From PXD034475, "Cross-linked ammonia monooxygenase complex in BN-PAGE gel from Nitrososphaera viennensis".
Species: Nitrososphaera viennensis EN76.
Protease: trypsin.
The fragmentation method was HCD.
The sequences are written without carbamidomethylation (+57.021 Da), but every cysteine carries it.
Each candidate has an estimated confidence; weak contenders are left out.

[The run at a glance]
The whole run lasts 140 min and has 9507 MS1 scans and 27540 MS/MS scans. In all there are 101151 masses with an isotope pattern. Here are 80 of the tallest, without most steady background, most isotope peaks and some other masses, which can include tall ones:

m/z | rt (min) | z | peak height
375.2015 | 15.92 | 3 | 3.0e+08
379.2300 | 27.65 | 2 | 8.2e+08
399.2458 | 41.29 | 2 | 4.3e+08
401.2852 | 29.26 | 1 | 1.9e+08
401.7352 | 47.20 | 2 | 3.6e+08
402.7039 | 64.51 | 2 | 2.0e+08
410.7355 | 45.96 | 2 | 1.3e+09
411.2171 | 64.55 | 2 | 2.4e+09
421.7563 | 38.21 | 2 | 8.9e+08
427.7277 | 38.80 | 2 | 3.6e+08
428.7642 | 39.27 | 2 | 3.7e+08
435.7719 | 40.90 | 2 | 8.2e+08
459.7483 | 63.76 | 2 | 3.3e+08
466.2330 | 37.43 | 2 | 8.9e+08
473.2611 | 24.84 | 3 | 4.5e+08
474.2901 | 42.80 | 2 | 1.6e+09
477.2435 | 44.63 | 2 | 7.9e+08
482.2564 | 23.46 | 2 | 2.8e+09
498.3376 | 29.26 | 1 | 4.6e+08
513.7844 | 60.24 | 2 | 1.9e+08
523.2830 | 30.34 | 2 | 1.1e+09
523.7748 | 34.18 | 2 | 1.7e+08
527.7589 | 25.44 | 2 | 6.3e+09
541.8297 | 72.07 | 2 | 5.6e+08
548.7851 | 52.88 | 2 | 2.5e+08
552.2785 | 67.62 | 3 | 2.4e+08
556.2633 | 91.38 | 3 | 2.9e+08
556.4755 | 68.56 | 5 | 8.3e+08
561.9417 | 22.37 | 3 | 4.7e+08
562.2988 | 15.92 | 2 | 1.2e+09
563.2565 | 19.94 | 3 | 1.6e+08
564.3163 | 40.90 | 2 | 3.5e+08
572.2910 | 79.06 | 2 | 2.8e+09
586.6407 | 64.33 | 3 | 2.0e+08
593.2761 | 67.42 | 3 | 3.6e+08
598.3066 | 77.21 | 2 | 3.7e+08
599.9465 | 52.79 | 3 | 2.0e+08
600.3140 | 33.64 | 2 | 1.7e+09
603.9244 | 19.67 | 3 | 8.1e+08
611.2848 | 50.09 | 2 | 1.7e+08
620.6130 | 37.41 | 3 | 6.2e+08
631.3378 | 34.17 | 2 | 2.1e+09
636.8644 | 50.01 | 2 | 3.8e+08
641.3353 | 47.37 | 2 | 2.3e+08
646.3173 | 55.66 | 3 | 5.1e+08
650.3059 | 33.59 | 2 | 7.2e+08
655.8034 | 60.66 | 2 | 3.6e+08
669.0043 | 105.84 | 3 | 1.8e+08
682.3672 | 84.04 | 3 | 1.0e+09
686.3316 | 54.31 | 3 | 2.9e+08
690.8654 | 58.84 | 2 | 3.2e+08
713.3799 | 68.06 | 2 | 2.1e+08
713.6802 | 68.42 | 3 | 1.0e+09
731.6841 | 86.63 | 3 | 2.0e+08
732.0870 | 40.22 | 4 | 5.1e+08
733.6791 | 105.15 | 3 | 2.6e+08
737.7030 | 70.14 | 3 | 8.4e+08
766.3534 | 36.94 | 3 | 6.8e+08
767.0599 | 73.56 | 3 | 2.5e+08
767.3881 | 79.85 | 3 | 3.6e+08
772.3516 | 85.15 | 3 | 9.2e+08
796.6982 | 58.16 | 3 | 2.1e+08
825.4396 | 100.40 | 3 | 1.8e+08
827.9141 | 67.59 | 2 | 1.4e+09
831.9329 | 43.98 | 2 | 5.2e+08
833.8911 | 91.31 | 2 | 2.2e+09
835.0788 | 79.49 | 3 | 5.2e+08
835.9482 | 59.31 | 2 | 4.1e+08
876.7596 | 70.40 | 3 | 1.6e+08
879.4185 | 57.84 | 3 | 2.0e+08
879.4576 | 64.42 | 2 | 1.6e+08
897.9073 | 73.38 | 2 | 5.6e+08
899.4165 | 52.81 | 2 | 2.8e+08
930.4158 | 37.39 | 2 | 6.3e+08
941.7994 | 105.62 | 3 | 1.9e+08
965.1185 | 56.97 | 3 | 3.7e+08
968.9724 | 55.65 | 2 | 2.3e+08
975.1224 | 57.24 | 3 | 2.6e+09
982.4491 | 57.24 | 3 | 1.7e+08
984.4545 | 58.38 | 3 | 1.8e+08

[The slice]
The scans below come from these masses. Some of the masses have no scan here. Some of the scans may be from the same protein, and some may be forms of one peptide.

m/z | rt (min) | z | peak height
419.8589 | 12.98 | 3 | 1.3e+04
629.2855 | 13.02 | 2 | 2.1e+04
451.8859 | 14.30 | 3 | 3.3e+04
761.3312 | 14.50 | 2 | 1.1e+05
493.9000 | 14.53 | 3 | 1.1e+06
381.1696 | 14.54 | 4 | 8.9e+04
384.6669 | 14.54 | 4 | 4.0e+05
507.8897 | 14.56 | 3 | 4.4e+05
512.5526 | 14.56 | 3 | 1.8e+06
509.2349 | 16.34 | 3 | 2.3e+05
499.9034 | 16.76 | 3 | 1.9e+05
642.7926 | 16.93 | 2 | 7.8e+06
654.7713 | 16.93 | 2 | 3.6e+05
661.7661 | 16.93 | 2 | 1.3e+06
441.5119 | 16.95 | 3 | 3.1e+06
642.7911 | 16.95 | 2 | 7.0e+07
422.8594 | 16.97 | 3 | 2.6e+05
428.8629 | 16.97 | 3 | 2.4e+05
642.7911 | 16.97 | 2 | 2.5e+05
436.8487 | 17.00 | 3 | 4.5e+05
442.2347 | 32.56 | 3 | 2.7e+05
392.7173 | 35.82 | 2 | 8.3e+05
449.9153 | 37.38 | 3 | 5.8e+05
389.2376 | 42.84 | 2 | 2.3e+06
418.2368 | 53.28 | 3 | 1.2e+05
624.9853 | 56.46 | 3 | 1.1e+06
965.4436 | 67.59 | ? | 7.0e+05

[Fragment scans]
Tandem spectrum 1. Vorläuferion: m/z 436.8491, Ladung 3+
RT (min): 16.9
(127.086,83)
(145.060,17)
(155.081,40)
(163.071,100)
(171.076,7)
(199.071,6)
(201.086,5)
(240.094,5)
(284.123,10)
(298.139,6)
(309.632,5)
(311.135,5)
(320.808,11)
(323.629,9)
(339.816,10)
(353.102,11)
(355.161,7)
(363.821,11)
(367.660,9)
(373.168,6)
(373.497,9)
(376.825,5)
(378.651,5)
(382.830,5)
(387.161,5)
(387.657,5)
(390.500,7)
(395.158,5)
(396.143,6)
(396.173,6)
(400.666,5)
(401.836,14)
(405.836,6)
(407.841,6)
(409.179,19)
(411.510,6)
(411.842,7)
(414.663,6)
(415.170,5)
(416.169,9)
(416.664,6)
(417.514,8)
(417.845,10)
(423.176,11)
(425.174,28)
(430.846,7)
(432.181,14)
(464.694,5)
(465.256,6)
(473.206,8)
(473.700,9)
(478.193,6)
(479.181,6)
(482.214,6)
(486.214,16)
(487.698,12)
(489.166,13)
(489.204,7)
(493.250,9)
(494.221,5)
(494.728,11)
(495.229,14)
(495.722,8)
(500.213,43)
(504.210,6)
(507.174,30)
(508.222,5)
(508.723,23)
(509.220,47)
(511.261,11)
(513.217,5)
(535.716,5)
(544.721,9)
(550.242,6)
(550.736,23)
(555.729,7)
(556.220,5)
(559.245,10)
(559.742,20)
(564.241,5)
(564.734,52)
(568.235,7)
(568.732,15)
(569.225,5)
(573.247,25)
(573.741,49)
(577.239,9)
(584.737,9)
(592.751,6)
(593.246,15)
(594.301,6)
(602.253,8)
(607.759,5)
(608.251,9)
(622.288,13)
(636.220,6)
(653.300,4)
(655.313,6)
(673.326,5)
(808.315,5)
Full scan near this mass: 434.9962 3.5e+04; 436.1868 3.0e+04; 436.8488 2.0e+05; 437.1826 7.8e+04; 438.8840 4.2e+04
Fragment annotation: 163.071 (y2) | 673.326 (y7) | 513.217 (y10++) | 417.845 (y12+++) | 155.081 (b2) | 284.123 (b3) | 355.161 (b4) | 636.220 (b6) | 425.174 (b8++) | 473.700 (b9++) | 509.220 (b10++) | 573.741 (b11++) | 145.060 (y2-H2O) | 655.313 (y7-H2O) | 808.315 (y8-H2O) | 504.210 (y10-H2O++) | 568.732 (y11-H2O++) | 569.225 (y11-NH3++) | 416.169 (b8-H2O++) | 416.664 (b8-NH3++) | 464.694 (b9-H2O++) | 500.213 (b10-H2O++) | 564.734 (b11-H2O++) | 608.251 (b12-H2O++) | 127.086 (a2) | 430.846 (prec-H2O+++) | 201.086 (int EA) | 298.139 (int PEA) | 353.102 (int AQE[+23.9581])
Proposed sequence: GPEAQEGRPAESG plus an aluminium ion in place of three protons (+23.958 Da), site not determined [0.90]
Source protein: Uncharacterized protein (NVIE_027260, A0A060HVD8)

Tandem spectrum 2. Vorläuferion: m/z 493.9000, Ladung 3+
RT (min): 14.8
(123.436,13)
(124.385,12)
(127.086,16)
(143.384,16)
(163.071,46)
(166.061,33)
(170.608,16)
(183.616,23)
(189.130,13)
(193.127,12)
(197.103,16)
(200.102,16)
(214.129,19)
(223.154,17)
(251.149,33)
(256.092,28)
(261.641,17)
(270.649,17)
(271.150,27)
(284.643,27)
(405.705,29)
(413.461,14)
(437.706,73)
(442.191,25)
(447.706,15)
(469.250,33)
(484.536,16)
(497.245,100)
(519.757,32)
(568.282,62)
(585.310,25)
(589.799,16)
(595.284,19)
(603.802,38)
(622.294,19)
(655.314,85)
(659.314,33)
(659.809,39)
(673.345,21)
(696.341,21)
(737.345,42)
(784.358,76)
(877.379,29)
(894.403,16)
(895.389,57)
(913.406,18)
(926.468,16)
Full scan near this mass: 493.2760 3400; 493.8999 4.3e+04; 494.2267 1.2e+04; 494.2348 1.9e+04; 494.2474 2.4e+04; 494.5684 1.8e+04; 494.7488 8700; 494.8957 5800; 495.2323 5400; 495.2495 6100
Fragment annotation: 163.071 (y2) | 442.191 (y5) | 655.314 (y7) | 784.358 (y8) | 214.129 (b2) | 271.150 (b3) | 497.245 (b5) | 568.282 (b6) | 284.643 (b6++) | 696.341 (b7) | 519.757 (b10++) | 603.802 (b12++) | 659.314 (b13++) | 256.092 (y3-H2O) | 894.403 (y9-H2O) | 895.389 (y9-NH3) | 447.706 (y9-H2O++) | 197.103 (b2-NH3) | 595.284 (b12-NH3++) | 469.250 (a5) | 200.102 (int AQ) | 659.809 (b13++ isotope)
Proposed sequence: GRGPEAQEGRPAE[-18.0106]SG [0.90]
Source protein: Uncharacterized protein (NVIE_027260, A0A060HVD8)

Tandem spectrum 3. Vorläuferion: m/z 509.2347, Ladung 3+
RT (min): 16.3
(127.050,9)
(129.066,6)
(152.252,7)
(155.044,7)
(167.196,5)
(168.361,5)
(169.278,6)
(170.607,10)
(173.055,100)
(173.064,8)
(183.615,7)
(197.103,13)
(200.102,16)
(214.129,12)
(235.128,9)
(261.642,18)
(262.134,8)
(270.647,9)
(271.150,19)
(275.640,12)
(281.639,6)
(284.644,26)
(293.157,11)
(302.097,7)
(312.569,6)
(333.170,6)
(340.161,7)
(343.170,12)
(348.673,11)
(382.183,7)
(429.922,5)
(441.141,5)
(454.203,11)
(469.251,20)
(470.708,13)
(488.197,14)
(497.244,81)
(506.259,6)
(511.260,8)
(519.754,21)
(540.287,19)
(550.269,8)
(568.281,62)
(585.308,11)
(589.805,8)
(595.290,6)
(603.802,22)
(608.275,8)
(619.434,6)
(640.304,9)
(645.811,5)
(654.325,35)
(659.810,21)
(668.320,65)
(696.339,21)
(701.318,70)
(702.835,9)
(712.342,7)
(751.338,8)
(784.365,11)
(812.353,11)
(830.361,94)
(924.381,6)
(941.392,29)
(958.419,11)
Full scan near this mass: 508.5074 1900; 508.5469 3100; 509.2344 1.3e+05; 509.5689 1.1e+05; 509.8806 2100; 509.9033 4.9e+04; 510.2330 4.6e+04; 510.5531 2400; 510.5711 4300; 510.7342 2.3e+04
Relative to scan 2, this peptide measures about 46.00 Da heavier. Shared peaks include that scan's b2, b3, b5, b6, b6++, b7, b10++ and b12++. Shifted by that mass: scan 2's y5 to 488.197, y7 to 701.318, y8 to 830.361.
Fragment annotation: 488.197 (y5) | 701.318 (y7) | 830.361 (y8) | 958.419 (y9) | 214.129 (b2) | 271.150 (b3) | 497.244 (b5) | 568.281 (b6) | 284.644 (b6++) | 696.339 (b7) | 348.673 (b7++) | 519.754 (b10++) | 603.802 (b12++) | 668.320 (b13++) | 173.055 (y2-H2O) | 302.097 (y3-H2O) | 812.353 (y8-H2O) | 941.392 (y9-NH3) | 470.708 (y9-H2O++) | 197.103 (b2-NH3) | 550.269 (b6-H2O) | 275.640 (b6-H2O++) | 340.161 (b7-NH3++) | 595.290 (b12-NH3++) | 659.810 (b13-NH3++) | 469.251 (a5) | 540.287 (a6) | 200.102 (int AQ) | 343.170 (int EGR)
Proposed sequence: GRGPEAQEGRPAES[+27.9949]G [0.90]
Source protein: Uncharacterized protein (NVIE_027260, A0A060HVD8)

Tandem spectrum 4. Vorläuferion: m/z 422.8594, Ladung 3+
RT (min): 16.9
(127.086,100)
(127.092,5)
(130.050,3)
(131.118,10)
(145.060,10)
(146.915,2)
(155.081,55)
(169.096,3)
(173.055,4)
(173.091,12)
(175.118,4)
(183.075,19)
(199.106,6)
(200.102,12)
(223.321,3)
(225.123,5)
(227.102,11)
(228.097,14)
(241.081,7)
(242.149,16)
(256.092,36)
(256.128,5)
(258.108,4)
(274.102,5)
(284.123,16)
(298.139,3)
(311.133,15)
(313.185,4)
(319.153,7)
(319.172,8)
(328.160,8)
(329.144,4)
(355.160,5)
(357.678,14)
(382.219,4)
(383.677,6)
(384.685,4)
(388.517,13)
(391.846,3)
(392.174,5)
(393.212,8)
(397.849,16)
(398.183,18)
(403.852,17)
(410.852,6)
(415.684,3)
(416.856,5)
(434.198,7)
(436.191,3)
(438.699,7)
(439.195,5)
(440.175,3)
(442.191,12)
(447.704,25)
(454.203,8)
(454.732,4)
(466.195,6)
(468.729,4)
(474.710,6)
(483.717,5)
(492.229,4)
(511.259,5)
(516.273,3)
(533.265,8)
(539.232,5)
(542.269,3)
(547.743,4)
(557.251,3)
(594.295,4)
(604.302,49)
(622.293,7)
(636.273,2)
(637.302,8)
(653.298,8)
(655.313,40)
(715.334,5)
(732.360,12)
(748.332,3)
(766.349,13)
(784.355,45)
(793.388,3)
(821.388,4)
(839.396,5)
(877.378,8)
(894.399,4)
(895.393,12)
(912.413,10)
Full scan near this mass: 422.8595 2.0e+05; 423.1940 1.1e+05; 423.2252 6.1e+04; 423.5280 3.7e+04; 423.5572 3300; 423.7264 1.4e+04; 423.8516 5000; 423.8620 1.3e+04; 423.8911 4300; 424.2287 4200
Compared with scan 2, the neutral mass is about 213.12 Da lighter. Recurring here: that scan's y5, y7 and y8. Moved by the same mass: scan 2's b5 to 284.123 (b3 here), b6 to 355.160 (b4 here).
Fragment annotation: 145.060 (y2) | 274.102 (y3) | 442.191 (y5) | 655.313 (y7) | 328.160 (y7++) | 784.355 (y8) | 912.413 (y9) | 492.229 (y10++) | 403.852 (y12+++) | 155.081 (b2) | 284.123 (b3) | 355.160 (b4) | 256.092 (y3-H2O) | 637.302 (y7-H2O) | 319.153 (y7-H2O++) | 766.349 (y8-H2O) | 383.677 (y8-H2O++) | 894.399 (y9-H2O) | 895.393 (y9-NH3) | 447.704 (y9-H2O++) | 483.717 (y10-NH3++) | 547.743 (y11-H2O++) | 466.195 (b5-NH3) | 127.086 (a2) | 256.128 (a3) | 416.856 (prec-H2O+++) | 169.096 (int PA) | 199.106 (int PE-CO) | 200.102 (int AQ) | 227.102 (int PE) | 258.108 (int QE) | 298.139 (int PEA) | 311.133 (int EAQ-H2O) | 329.144 (int EAQ) | 382.219 (int GRPA)
Proposed sequence: GPEAQEGRPAES[-18.0106]G [0.65] or GPEAQEGRPAE[-18.0106]SG [0.25]
The peaks do not settle the modification site.
Source protein: Uncharacterized protein (NVIE_027260, A0A060HVD8)

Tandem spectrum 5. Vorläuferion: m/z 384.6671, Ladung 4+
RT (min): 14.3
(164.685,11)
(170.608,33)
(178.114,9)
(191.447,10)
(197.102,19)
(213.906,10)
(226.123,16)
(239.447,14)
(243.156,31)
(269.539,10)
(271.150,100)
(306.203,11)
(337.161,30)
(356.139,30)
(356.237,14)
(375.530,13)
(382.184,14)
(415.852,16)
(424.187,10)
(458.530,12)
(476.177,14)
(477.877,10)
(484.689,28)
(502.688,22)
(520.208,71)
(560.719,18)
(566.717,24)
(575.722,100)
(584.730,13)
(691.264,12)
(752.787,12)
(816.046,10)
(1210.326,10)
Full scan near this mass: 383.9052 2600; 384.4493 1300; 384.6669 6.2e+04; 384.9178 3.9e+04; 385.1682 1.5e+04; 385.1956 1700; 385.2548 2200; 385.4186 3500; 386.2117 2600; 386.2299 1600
Fragment annotation: 356.139 (y7++) | 484.689 (y9++) | 520.208 (y10++) | 584.730 (y11++) | 271.150 (b3) | 458.530 (b13+++) | 476.177 (y9-NH3++) | 575.722 (y11-H2O++) | 197.102 (b2-NH3) | 243.156 (a3)
Proposed sequence: GRGPEAQEGRPAESG and a calcium ion in place of two protons (+37.947 Da), position not fixed by the fragments [0.40] or something unlisted [0.60]
Source protein: Uncharacterized protein (NVIE_027260, A0A060HVD8), if the peptide is right

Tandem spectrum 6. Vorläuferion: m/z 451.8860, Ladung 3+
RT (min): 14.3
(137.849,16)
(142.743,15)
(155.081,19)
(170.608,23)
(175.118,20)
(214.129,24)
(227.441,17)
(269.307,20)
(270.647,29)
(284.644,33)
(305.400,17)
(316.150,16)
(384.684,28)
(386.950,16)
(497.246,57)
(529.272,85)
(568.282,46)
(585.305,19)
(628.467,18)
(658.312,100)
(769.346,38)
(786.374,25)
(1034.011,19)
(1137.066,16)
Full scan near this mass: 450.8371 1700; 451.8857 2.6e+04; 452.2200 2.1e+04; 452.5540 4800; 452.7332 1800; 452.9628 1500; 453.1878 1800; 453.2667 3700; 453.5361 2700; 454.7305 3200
Compared with scan 2, the neutral mass is about 126.04 Da lighter. The peaks in common include that scan's b2, b5, b6 and b6++. Moved by the same mass: scan 2's y5 to 316.150 (y3 here), y7 to 529.272 (y5 here), y8 to 658.312 (y6 here).
Fragment annotation: 316.150 (y3) | 529.272 (y5) | 658.312 (y6) | 786.374 (y7) | 214.129 (b2) | 497.246 (b5) | 568.282 (b6) | 284.644 (b6++) | 769.346 (y7-NH3) | 384.684 (y7-H2O++) | 155.081 (int GP)
Proposed sequence: GRGPEAQEGRPAE [0.99]
Source protein: Uncharacterized protein (NVIE_027260, A0A060HVD8)

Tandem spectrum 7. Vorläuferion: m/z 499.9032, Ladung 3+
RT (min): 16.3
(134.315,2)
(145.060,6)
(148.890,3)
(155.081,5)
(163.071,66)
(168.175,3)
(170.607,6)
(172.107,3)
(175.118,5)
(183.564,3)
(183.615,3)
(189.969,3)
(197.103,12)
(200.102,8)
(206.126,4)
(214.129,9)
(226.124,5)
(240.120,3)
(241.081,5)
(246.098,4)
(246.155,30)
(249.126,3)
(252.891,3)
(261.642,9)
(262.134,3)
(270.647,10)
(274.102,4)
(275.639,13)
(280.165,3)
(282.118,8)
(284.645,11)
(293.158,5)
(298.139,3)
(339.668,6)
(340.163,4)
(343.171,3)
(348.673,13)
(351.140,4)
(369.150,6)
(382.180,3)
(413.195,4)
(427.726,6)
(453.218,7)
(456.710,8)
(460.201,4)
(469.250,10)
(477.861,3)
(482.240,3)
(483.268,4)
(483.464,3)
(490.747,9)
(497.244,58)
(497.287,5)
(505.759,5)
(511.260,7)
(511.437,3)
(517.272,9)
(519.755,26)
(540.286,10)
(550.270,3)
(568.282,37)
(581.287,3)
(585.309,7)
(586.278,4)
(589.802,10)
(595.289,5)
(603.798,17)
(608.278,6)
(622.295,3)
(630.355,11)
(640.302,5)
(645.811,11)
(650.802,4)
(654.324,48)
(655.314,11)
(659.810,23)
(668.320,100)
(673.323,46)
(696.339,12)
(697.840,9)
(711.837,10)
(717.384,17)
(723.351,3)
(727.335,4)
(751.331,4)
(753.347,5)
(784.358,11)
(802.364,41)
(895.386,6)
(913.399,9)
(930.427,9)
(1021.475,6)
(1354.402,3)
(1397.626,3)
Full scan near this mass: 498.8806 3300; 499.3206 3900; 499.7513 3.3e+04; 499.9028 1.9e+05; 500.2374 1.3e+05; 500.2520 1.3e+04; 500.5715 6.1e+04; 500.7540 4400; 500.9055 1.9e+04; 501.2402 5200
Compared with scan 2, this peptide measures about 18.01 Da heavier. The peaks in common include that scan's b2, b5, b6, b6++, b7, b10++, b12++ and y2. Moved by the same mass, divided by the ion's charge: that scan's b13++ to 668.320, y5 to 460.201, y7 to 673.323, y8 to 802.364.
Fragment annotation: 163.071 (y2) | 460.201 (y5) | 673.323 (y7) | 802.364 (y8) | 930.427 (y9) | 214.129 (b2) | 497.244 (b5) | 249.126 (b5++) | 568.282 (b6) | 284.645 (b6++) | 696.339 (b7) | 348.673 (b7++) | 413.195 (b8++) | 519.755 (b10++) | 603.798 (b12++) | 668.320 (b13++) | 711.837 (b14++) | 145.060 (y2-H2O) | 274.102 (y3-H2O) | 655.314 (y7-H2O) | 784.358 (y8-H2O) | 913.399 (y9-NH3) | 456.710 (y9-H2O++) | 197.103 (b2-NH3) | 240.120 (b5-H2O++) | 550.270 (b6-H2O) | 275.639 (b6-H2O++) | 339.668 (b7-H2O++) | 340.163 (b7-NH3++) | 1021.475 (b10-NH3) | 595.289 (b12-NH3++) | 659.810 (b13-NH3++) | 469.250 (a5) | 540.286 (a6) | 155.081 (int GP) | 172.107 (int AQ-CO) | 200.102 (int AQ) | 298.139 (int PEA) | 343.171 (int EGR)
Proposed sequence: GRGPEAQEGRPAESG [0.99]
Source protein: Uncharacterized protein (NVIE_027260, A0A060HVD8)

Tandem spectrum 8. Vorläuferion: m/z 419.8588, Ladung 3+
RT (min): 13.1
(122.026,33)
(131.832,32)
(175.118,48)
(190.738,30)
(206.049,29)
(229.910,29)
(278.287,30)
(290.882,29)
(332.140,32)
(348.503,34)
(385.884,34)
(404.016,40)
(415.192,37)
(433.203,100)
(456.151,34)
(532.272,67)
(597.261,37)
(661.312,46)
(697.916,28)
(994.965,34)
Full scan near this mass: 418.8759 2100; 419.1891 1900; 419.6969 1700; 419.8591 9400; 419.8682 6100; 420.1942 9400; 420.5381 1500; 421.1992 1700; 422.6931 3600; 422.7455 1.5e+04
Fragment annotation: 175.118 (y1) | 433.203 (y3) | 532.272 (y4) | 661.312 (y5) | 597.261 (b5) | 415.192 (y3-H2O)
Proposed sequence: HTETQEVEER [0.90]
Source protein: Uncharacterized protein (NVIE_004960, A0A060HM89)

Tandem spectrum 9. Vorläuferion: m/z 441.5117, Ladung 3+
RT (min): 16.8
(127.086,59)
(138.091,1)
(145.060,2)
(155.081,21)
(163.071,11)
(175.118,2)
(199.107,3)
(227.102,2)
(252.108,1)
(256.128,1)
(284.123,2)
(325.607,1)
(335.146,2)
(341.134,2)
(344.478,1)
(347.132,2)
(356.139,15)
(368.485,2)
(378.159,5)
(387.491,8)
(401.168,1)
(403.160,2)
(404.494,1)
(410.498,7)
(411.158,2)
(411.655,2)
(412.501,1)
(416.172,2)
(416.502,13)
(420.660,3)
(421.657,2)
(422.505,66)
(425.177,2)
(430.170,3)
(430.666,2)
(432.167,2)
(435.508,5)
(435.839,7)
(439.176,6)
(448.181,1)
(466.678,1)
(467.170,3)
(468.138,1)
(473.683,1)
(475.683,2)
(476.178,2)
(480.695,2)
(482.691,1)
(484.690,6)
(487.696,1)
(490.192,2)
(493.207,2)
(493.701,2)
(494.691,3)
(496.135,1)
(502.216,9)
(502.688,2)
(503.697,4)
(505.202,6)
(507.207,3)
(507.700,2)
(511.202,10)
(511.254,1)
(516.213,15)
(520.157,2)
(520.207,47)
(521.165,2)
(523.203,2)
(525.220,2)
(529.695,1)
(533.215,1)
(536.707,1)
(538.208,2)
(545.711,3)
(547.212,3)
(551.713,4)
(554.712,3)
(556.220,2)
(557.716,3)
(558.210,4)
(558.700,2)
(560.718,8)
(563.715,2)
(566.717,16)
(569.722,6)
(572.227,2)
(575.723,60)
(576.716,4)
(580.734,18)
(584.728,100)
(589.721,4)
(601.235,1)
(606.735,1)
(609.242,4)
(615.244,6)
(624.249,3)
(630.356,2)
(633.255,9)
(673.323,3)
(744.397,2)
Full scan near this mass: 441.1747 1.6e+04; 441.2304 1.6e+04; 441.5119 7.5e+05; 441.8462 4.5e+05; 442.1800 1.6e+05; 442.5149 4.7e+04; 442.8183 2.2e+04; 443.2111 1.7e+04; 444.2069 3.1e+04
Relative to scan 1, this peptide measures about 13.99 Da heavier. The peaks in common include that scan's b2, b3, y2 and y7. Moved by the same mass, divided by the ion's charge: scan 1's b8++ to 432.167, b9++ to 480.695, b10++ to 516.213, b11++ to 580.734, y10++ to 520.207.
Fragment annotation: 163.071 (y2) | 673.323 (y7) | 420.660 (y8++) | 484.690 (y9++) | 520.207 (y10++) | 584.728 (y11++) | 633.255 (y12++) | 422.505 (y12+++) | 155.081 (b2) | 284.123 (b3) | 432.167 (b8++) | 480.695 (b9++) | 516.213 (b10++) | 580.734 (b11++) | 624.249 (b12++) | 145.060 (y2-H2O) | 411.655 (y8-H2O++) | 475.683 (y9-H2O++) | 476.178 (y9-NH3++) | 511.202 (y10-H2O++) | 575.723 (y11-H2O++) | 507.207 (b10-H2O++) | 507.700 (b10-NH3++) | 615.244 (b12-H2O++) | 127.086 (a2) | 256.128 (a3) | 435.508 (prec-H2O+++) | 435.839 (prec-NH3+++) | 199.107 (int PE-CO) | 227.102 (int PE) | 496.135 (int EAQE[+37.9469])
Proposed sequence: GPEAQEGRPAESG and a calcium ion in place of two protons (+37.947 Da), position not fixed by the fragments [0.90]
Source protein: Uncharacterized protein (NVIE_027260, A0A060HVD8)

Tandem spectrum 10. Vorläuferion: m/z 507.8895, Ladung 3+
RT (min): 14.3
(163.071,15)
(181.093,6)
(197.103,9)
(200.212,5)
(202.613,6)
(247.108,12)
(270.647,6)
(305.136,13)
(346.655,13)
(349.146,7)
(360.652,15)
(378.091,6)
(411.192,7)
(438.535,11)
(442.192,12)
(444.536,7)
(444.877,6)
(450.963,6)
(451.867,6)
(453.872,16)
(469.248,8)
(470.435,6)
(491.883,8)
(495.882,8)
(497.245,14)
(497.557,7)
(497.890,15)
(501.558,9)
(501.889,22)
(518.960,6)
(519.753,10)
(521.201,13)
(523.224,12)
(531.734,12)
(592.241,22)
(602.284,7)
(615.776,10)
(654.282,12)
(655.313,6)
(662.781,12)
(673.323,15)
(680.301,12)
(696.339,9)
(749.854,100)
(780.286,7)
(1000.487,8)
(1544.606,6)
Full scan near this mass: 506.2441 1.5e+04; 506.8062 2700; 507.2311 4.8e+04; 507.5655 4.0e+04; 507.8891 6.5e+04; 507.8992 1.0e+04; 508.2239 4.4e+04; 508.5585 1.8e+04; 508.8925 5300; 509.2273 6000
Against scan 7, this peptide measures about 23.96 Da heavier. Shared peaks include that scan's y2 and y7. Moved by the same mass, divided by the ion's charge: that scan's b5 to 521.201, b6 to 592.241, b7++ to 360.652, b10++ to 531.734, b12++ to 615.776.
Fragment annotation: 163.071 (y2) | 673.323 (y7) | 521.201 (b5) | 592.241 (b6) | 360.652 (b7++) | 531.734 (b10++) | 615.776 (b12++) | 680.301 (b13++) | 442.192 (y5-H2O) | 655.313 (y7-H2O) | 197.103 (b2-NH3) | 523.224 (b10-NH3++) | 501.889 (prec-H2O+++)
Proposed sequence: GRGPEAQEGRPAESG and an aluminium ion in place of three protons (+23.958 Da), position not fixed by the fragments [0.90]
Source protein: Uncharacterized protein (NVIE_027260, A0A060HVD8)

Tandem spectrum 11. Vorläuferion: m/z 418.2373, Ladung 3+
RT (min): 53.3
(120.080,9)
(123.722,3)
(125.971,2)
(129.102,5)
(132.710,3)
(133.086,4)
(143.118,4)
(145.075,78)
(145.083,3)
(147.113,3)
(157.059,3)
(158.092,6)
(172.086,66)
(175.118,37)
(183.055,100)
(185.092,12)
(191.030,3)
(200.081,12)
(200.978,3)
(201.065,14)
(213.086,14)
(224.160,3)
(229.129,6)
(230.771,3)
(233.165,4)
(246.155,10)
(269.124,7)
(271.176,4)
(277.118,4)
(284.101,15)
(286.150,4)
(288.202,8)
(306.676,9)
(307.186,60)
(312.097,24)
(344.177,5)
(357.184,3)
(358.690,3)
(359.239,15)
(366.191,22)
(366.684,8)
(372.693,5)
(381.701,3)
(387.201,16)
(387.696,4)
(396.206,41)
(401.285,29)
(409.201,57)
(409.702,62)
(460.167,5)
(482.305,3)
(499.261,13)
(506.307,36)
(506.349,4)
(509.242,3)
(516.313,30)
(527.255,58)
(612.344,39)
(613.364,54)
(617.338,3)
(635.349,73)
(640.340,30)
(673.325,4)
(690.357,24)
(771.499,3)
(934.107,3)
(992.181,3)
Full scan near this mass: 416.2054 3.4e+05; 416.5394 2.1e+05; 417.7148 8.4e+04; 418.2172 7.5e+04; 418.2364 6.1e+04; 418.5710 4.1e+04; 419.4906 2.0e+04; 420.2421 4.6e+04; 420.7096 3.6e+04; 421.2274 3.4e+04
Fragment annotation: 175.118 (y1) | 288.202 (y2) | 401.285 (y3) | 516.313 (y4) | 613.364 (y5) | 307.186 (y5++) | 286.150 (b2) | 527.255 (b5) | 640.340 (b6) | 158.092 (y1-NH3) | 271.176 (y2-NH3) | 269.124 (b2-NH3) | 509.242 (b5-H2O) | 499.261 (a5) | 612.344 (a6)
Proposed sequence: ERPSGIPDILR [0.99]
Source protein: Putative DNA repair nuclease XPF (xpf, A0A060HF06)

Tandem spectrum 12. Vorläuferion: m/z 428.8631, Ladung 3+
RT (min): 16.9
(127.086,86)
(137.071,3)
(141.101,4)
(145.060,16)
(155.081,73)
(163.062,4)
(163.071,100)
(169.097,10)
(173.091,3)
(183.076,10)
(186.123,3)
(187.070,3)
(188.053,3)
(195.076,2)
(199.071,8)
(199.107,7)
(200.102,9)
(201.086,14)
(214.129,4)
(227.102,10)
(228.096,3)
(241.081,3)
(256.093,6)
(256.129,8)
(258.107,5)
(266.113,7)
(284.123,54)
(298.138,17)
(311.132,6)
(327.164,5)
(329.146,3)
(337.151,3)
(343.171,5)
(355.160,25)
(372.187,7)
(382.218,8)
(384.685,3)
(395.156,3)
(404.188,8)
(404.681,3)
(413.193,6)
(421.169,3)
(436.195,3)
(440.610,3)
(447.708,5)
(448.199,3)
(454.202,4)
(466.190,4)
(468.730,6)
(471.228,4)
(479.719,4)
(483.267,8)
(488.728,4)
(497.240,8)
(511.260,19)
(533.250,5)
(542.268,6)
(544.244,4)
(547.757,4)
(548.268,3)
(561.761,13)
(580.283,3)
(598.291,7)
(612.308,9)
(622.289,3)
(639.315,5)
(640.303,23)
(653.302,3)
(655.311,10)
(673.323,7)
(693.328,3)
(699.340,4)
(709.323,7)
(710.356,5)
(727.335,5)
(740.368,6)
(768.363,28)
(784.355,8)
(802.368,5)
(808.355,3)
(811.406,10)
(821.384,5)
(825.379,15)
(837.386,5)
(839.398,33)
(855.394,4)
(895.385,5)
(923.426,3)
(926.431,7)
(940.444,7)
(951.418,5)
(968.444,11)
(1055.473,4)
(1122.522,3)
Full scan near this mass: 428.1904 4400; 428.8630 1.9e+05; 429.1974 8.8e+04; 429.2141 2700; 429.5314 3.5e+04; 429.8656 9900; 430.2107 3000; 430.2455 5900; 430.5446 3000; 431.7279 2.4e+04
Compared with scan 1, this peptide measures about 23.96 Da lighter. Shared peaks include that scan's b2, b3, b4, y2 and y7. Shifted by that mass, divided by the ion's charge: that scan's b8++ to 413.193, b10++ to 497.240, b11++ to 561.761.
Fragment annotation: 163.071 (y2) | 673.323 (y7) | 802.368 (y8) | 155.081 (b2) | 284.123 (b3) | 355.160 (b4) | 825.379 (b8) | 413.193 (b8++) | 497.240 (b10++) | 1122.522 (b11) | 561.761 (b11++) | 145.060 (y2-H2O) | 598.291 (y6-H2O) | 655.311 (y7-H2O) | 784.355 (y8-H2O) | 137.071 (b2-H2O) | 266.113 (b3-H2O) | 337.151 (b4-H2O) | 466.190 (b5-NH3) | 808.355 (b8-NH3) | 404.188 (b8-H2O++) | 404.681 (b8-NH3++) | 488.728 (b10-NH3++) | 127.086 (a2) | 256.129 (a3) | 327.164 (a4) | 141.101 (int PA-CO) | 169.097 (int PA) | 173.091 (int EA-CO) | 183.076 (int EA-H2O) | 187.070 (int EG) | 199.107 (int PE-CO) | 200.102 (int AQ) | 201.086 (int EA) | 214.129 (int GR) | 227.102 (int PE) | 258.107 (int QE) | 298.138 (int PEA) | 311.132 (int EAQ-H2O) | 329.146 (int EAQ) | 343.171 (int EGR) | 382.218 (int GRPA) | 471.228 (int QEGR)
Proposed sequence: GPEAQEGRPAESG [0.99]
Source protein: Uncharacterized protein (NVIE_027260, A0A060HVD8)

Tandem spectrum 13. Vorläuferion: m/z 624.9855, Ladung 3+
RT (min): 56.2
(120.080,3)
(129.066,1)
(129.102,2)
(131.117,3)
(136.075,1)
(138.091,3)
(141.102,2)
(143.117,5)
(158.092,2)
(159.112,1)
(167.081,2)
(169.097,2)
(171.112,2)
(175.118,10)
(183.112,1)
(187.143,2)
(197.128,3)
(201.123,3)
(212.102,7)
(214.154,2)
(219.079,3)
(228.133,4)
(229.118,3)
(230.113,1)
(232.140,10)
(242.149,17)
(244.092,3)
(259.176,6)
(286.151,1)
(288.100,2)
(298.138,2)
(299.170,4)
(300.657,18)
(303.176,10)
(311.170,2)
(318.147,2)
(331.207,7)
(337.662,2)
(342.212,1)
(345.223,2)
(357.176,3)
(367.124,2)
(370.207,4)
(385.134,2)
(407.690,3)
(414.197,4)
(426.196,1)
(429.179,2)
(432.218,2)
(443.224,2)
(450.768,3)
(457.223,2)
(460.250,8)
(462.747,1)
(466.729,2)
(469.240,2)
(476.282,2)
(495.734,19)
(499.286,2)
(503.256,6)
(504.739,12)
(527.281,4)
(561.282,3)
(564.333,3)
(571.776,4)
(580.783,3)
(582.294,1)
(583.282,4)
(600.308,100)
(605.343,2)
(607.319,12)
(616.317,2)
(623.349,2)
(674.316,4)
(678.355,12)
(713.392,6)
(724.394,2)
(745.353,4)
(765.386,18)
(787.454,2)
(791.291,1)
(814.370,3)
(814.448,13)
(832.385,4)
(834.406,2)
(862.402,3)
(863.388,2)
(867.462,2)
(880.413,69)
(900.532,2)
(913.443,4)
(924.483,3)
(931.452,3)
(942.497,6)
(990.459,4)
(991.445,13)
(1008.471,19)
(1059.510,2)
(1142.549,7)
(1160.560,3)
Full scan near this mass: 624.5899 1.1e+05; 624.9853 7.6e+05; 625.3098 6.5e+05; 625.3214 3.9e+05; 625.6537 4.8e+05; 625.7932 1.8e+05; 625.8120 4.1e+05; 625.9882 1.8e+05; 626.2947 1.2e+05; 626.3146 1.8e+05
Fragment annotation: 175.118 (y1) | 303.176 (y2) | 432.218 (y3) | 503.256 (y4) | 600.308 (y5) | 300.657 (y5++) | 713.392 (y6) | 942.497 (y8) | 229.118 (b2) | 357.176 (b3) | 414.197 (b4) | 527.281 (b5) | 674.316 (b6) | 745.353 (b7) | 832.385 (b8) | 931.452 (b9) | 1059.510 (b10) | 1160.560 (b11) | 158.092 (y1-NH3) | 286.151 (y2-NH3) | 582.294 (y5-H2O) | 583.282 (y5-NH3) | 924.483 (y8-H2O) | 462.747 (y8-H2O++) | 814.370 (b8-H2O) | 913.443 (b9-H2O) | 1142.549 (b11-H2O) | 201.123 (a2) | 499.286 (a5) | 298.138 (int PAE) | 299.170 (int QGI) | 318.147 (int GIM[+15.9949]) | 426.196 (int PAEQ)
Proposed sequence: LDQGIM[+15.9949]ASVQTIPAEQR [0.99]
Source protein: ABC uptake transporter, substrate-binding protein (mntA, A0A060HRB6)

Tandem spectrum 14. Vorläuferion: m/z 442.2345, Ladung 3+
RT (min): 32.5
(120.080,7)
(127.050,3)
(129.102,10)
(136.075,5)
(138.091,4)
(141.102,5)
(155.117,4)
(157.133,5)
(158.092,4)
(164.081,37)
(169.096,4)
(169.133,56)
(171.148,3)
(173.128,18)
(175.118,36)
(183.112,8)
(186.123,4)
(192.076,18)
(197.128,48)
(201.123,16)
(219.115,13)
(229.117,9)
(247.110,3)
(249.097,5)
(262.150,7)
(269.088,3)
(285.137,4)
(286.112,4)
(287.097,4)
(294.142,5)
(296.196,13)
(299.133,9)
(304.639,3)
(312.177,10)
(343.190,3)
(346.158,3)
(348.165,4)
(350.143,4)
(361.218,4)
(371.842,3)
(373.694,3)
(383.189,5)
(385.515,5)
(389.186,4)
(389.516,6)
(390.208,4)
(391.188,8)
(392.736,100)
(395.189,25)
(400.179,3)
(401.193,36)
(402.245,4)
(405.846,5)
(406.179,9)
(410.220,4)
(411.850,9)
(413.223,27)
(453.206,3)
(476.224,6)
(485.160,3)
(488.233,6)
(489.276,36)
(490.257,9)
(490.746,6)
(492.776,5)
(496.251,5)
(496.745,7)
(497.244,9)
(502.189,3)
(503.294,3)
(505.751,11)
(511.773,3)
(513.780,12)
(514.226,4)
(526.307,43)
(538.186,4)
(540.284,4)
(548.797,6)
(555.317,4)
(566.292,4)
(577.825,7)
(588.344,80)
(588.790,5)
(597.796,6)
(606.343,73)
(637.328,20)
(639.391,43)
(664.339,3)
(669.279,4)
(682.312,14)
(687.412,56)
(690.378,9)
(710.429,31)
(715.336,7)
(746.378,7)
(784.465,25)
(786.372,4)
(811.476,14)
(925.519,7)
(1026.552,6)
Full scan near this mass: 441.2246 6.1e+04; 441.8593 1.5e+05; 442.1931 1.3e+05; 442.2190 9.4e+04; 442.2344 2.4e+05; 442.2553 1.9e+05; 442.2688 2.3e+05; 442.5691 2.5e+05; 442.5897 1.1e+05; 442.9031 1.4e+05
Fragment annotation: 175.118 (y1) | 312.177 (y2) | 413.223 (y3) | 526.307 (y4) | 639.391 (y5) | 710.429 (y6) | 811.476 (y7) | 925.519 (y8) | 548.797 (y10++) | 229.117 (b2) | 400.179 (b4) | 514.226 (b5) | 158.092 (y1-NH3) | 511.773 (y9-NH3++) | 540.284 (y10-NH3++) | 597.796 (y11-NH3++) | 669.279 (b7-NH3) | 201.123 (a2) | 286.112 (int GNN) | 287.097 (int DGN)
Proposed sequence: IDGNNTAILTHR [0.99]
Source protein: Glutamate--tRNA ligase (gltX, A0A060HN78)

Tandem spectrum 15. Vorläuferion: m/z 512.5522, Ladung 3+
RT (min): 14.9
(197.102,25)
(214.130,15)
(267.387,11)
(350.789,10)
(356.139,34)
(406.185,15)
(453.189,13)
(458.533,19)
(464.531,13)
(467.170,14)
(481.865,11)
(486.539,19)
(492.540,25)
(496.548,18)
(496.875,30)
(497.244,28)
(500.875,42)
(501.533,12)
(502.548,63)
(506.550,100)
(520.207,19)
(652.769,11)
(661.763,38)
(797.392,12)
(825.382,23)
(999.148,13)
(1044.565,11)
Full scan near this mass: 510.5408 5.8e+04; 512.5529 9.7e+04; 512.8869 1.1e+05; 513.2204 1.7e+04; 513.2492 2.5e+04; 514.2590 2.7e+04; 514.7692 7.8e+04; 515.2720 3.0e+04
Fragment annotation: none
Proposed sequence: none found

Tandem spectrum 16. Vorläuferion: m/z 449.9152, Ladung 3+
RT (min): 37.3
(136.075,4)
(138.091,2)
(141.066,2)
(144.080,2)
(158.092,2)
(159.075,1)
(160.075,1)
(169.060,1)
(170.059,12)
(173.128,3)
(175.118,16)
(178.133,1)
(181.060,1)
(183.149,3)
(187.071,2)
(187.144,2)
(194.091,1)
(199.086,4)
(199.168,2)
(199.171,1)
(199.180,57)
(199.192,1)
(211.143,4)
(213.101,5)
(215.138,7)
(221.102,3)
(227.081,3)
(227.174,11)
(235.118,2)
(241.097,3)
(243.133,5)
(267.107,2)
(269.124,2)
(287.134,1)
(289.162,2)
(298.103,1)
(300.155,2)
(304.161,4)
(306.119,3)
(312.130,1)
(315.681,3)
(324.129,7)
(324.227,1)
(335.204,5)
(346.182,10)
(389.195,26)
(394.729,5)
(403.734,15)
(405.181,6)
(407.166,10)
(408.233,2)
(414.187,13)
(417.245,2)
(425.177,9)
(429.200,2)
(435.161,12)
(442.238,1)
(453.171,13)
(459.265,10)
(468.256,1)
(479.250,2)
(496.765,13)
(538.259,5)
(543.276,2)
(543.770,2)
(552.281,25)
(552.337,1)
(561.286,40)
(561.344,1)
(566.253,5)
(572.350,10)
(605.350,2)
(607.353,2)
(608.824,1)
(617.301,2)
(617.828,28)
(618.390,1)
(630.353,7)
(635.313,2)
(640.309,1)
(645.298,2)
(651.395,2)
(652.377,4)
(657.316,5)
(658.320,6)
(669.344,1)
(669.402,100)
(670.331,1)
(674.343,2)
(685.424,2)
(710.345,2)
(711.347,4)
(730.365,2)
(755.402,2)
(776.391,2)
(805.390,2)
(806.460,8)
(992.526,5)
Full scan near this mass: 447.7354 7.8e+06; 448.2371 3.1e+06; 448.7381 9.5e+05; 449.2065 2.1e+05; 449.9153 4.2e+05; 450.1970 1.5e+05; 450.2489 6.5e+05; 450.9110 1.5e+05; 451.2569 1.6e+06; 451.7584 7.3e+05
Fragment annotation: 175.118 (y1) | 289.162 (y2) | 346.182 (y3) | 459.265 (y4) | 572.350 (y5) | 669.402 (y6) | 335.204 (y6++) | 806.460 (y7) | 403.734 (y7++) | 468.256 (y8++) | 992.526 (y9) | 496.765 (y9++) | 561.286 (y10++) | 617.828 (y11++) | 227.174 (b2) | 776.391 (b7) | 158.092 (y1-NH3) | 442.238 (y4-NH3) | 652.377 (y6-NH3) | 552.281 (y10-H2O++) | 608.824 (y11-H2O++) | 199.180 (a2) | 159.075 (int EG-CO) | 169.060 (int EG-H2O) | 183.149 (int PL-CO) | 187.071 (int EG) | 211.143 (int PL) | 215.138 (int IE-CO) | 235.118 (int HP) | 243.133 (int IE) | 267.107 (int EH) | 300.155 (int IEG) | 306.119 (int GEH-H2O) | 324.129 (int GEH) | 324.227 (int PLL) | 429.200 (int IEGE) | 453.171 (int EGEH)
Proposed sequence: IIEGEHPLLGNR [0.99]
Source protein: Glutamate--tRNA ligase (gltX, A0A060HN78)

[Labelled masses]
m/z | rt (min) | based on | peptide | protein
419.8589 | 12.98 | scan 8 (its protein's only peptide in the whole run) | HTETQEVEER | Uncharacterized protein (A0A060HM89) (rests on one peptide)
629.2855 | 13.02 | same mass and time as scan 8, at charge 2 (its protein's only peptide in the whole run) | HTETQEVEER | Uncharacterized protein (A0A060HM89) (rests on one peptide)
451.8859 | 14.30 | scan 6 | GRGPEAQEGRPAE | Uncharacterized protein (A0A060HVD8)
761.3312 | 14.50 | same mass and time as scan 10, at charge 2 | GRGPEAQEGRPAESG with an aluminium ion in place of three protons (+23.958 Da); the site is not settled | Uncharacterized protein (A0A060HVD8)
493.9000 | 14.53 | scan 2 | GRGPEAQEGRPAE[-18.0106]SG | Uncharacterized protein (A0A060HVD8)
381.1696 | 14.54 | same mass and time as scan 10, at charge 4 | GRGPEAQEGRPAESG, carrying an aluminium ion in place of three protons (+23.958 Da) at an undetermined site | Uncharacterized protein (A0A060HVD8)
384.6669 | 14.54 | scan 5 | GRGPEAQEGRPAESG and a calcium ion in place of two protons (+37.947 Da), position not fixed by the fragments (only a guess) | Uncharacterized protein (A0A060HVD8), if the peptide is right
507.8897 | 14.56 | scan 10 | GRGPEAQEGRPAESG and an aluminium ion in place of three protons (+23.958 Da), position not fixed by the fragments | Uncharacterized protein (A0A060HVD8)
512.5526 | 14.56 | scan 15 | unassigned | -
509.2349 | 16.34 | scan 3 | GRGPEAQEGRPAES[+27.9949]G | Uncharacterized protein (A0A060HVD8)
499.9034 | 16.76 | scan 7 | GRGPEAQEGRPAESG | Uncharacterized protein (A0A060HVD8)
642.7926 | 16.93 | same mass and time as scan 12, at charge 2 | GPEAQEGRPAESG | Uncharacterized protein (A0A060HVD8)
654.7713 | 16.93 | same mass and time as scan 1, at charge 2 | GPEAQEGRPAESG plus an aluminium ion in place of three protons (+23.958 Da), site not determined | Uncharacterized protein (A0A060HVD8)
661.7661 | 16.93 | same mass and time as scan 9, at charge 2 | GPEAQEGRPAESG, carrying a calcium ion in place of two protons (+37.947 Da) at an undetermined site | Uncharacterized protein (A0A060HVD8)
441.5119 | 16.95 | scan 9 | GPEAQEGRPAESG with a calcium ion in place of two protons (+37.947 Da); the site is not settled | Uncharacterized protein (A0A060HVD8)
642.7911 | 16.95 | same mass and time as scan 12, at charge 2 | GPEAQEGRPAESG | Uncharacterized protein (A0A060HVD8)
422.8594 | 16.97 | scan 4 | GPEAQEGRPAES[-18.0106]G (site uncertain) | Uncharacterized protein (A0A060HVD8)
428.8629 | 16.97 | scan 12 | GPEAQEGRPAESG | Uncharacterized protein (A0A060HVD8)
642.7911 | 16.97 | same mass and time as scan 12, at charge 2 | GPEAQEGRPAESG | Uncharacterized protein (A0A060HVD8)
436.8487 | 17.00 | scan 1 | GPEAQEGRPAESG with an aluminium ion in place of three protons (+23.958 Da) (unlocalised) | Uncharacterized protein (A0A060HVD8)
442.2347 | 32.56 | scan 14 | IDGNNTAILTHR | gltX
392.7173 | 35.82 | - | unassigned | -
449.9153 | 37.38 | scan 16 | IIEGEHPLLGNR | gltX
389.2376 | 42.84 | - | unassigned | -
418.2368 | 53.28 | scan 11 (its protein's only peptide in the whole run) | ERPSGIPDILR | xpf (rests on one peptide)
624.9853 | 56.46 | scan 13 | LDQGIM[+15.9949]ASVQTIPAEQR | mntA
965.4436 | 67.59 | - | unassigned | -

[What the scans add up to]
- Scans 1, 2, 3, 4, 6, 7, 9, 10 and 12: 3 peptides of Uncharacterized protein (NVIE_027260, A0A060HVD8). These scans cover residues 30-44 of its 44 residues. Scan 5 may belong here too.
- Scans 14 and 16: 2 peptides of Glutamate--tRNA ligase (gltX, A0A060HN78). These scans cover residues 293-304 and 597-608 of its 608 residues.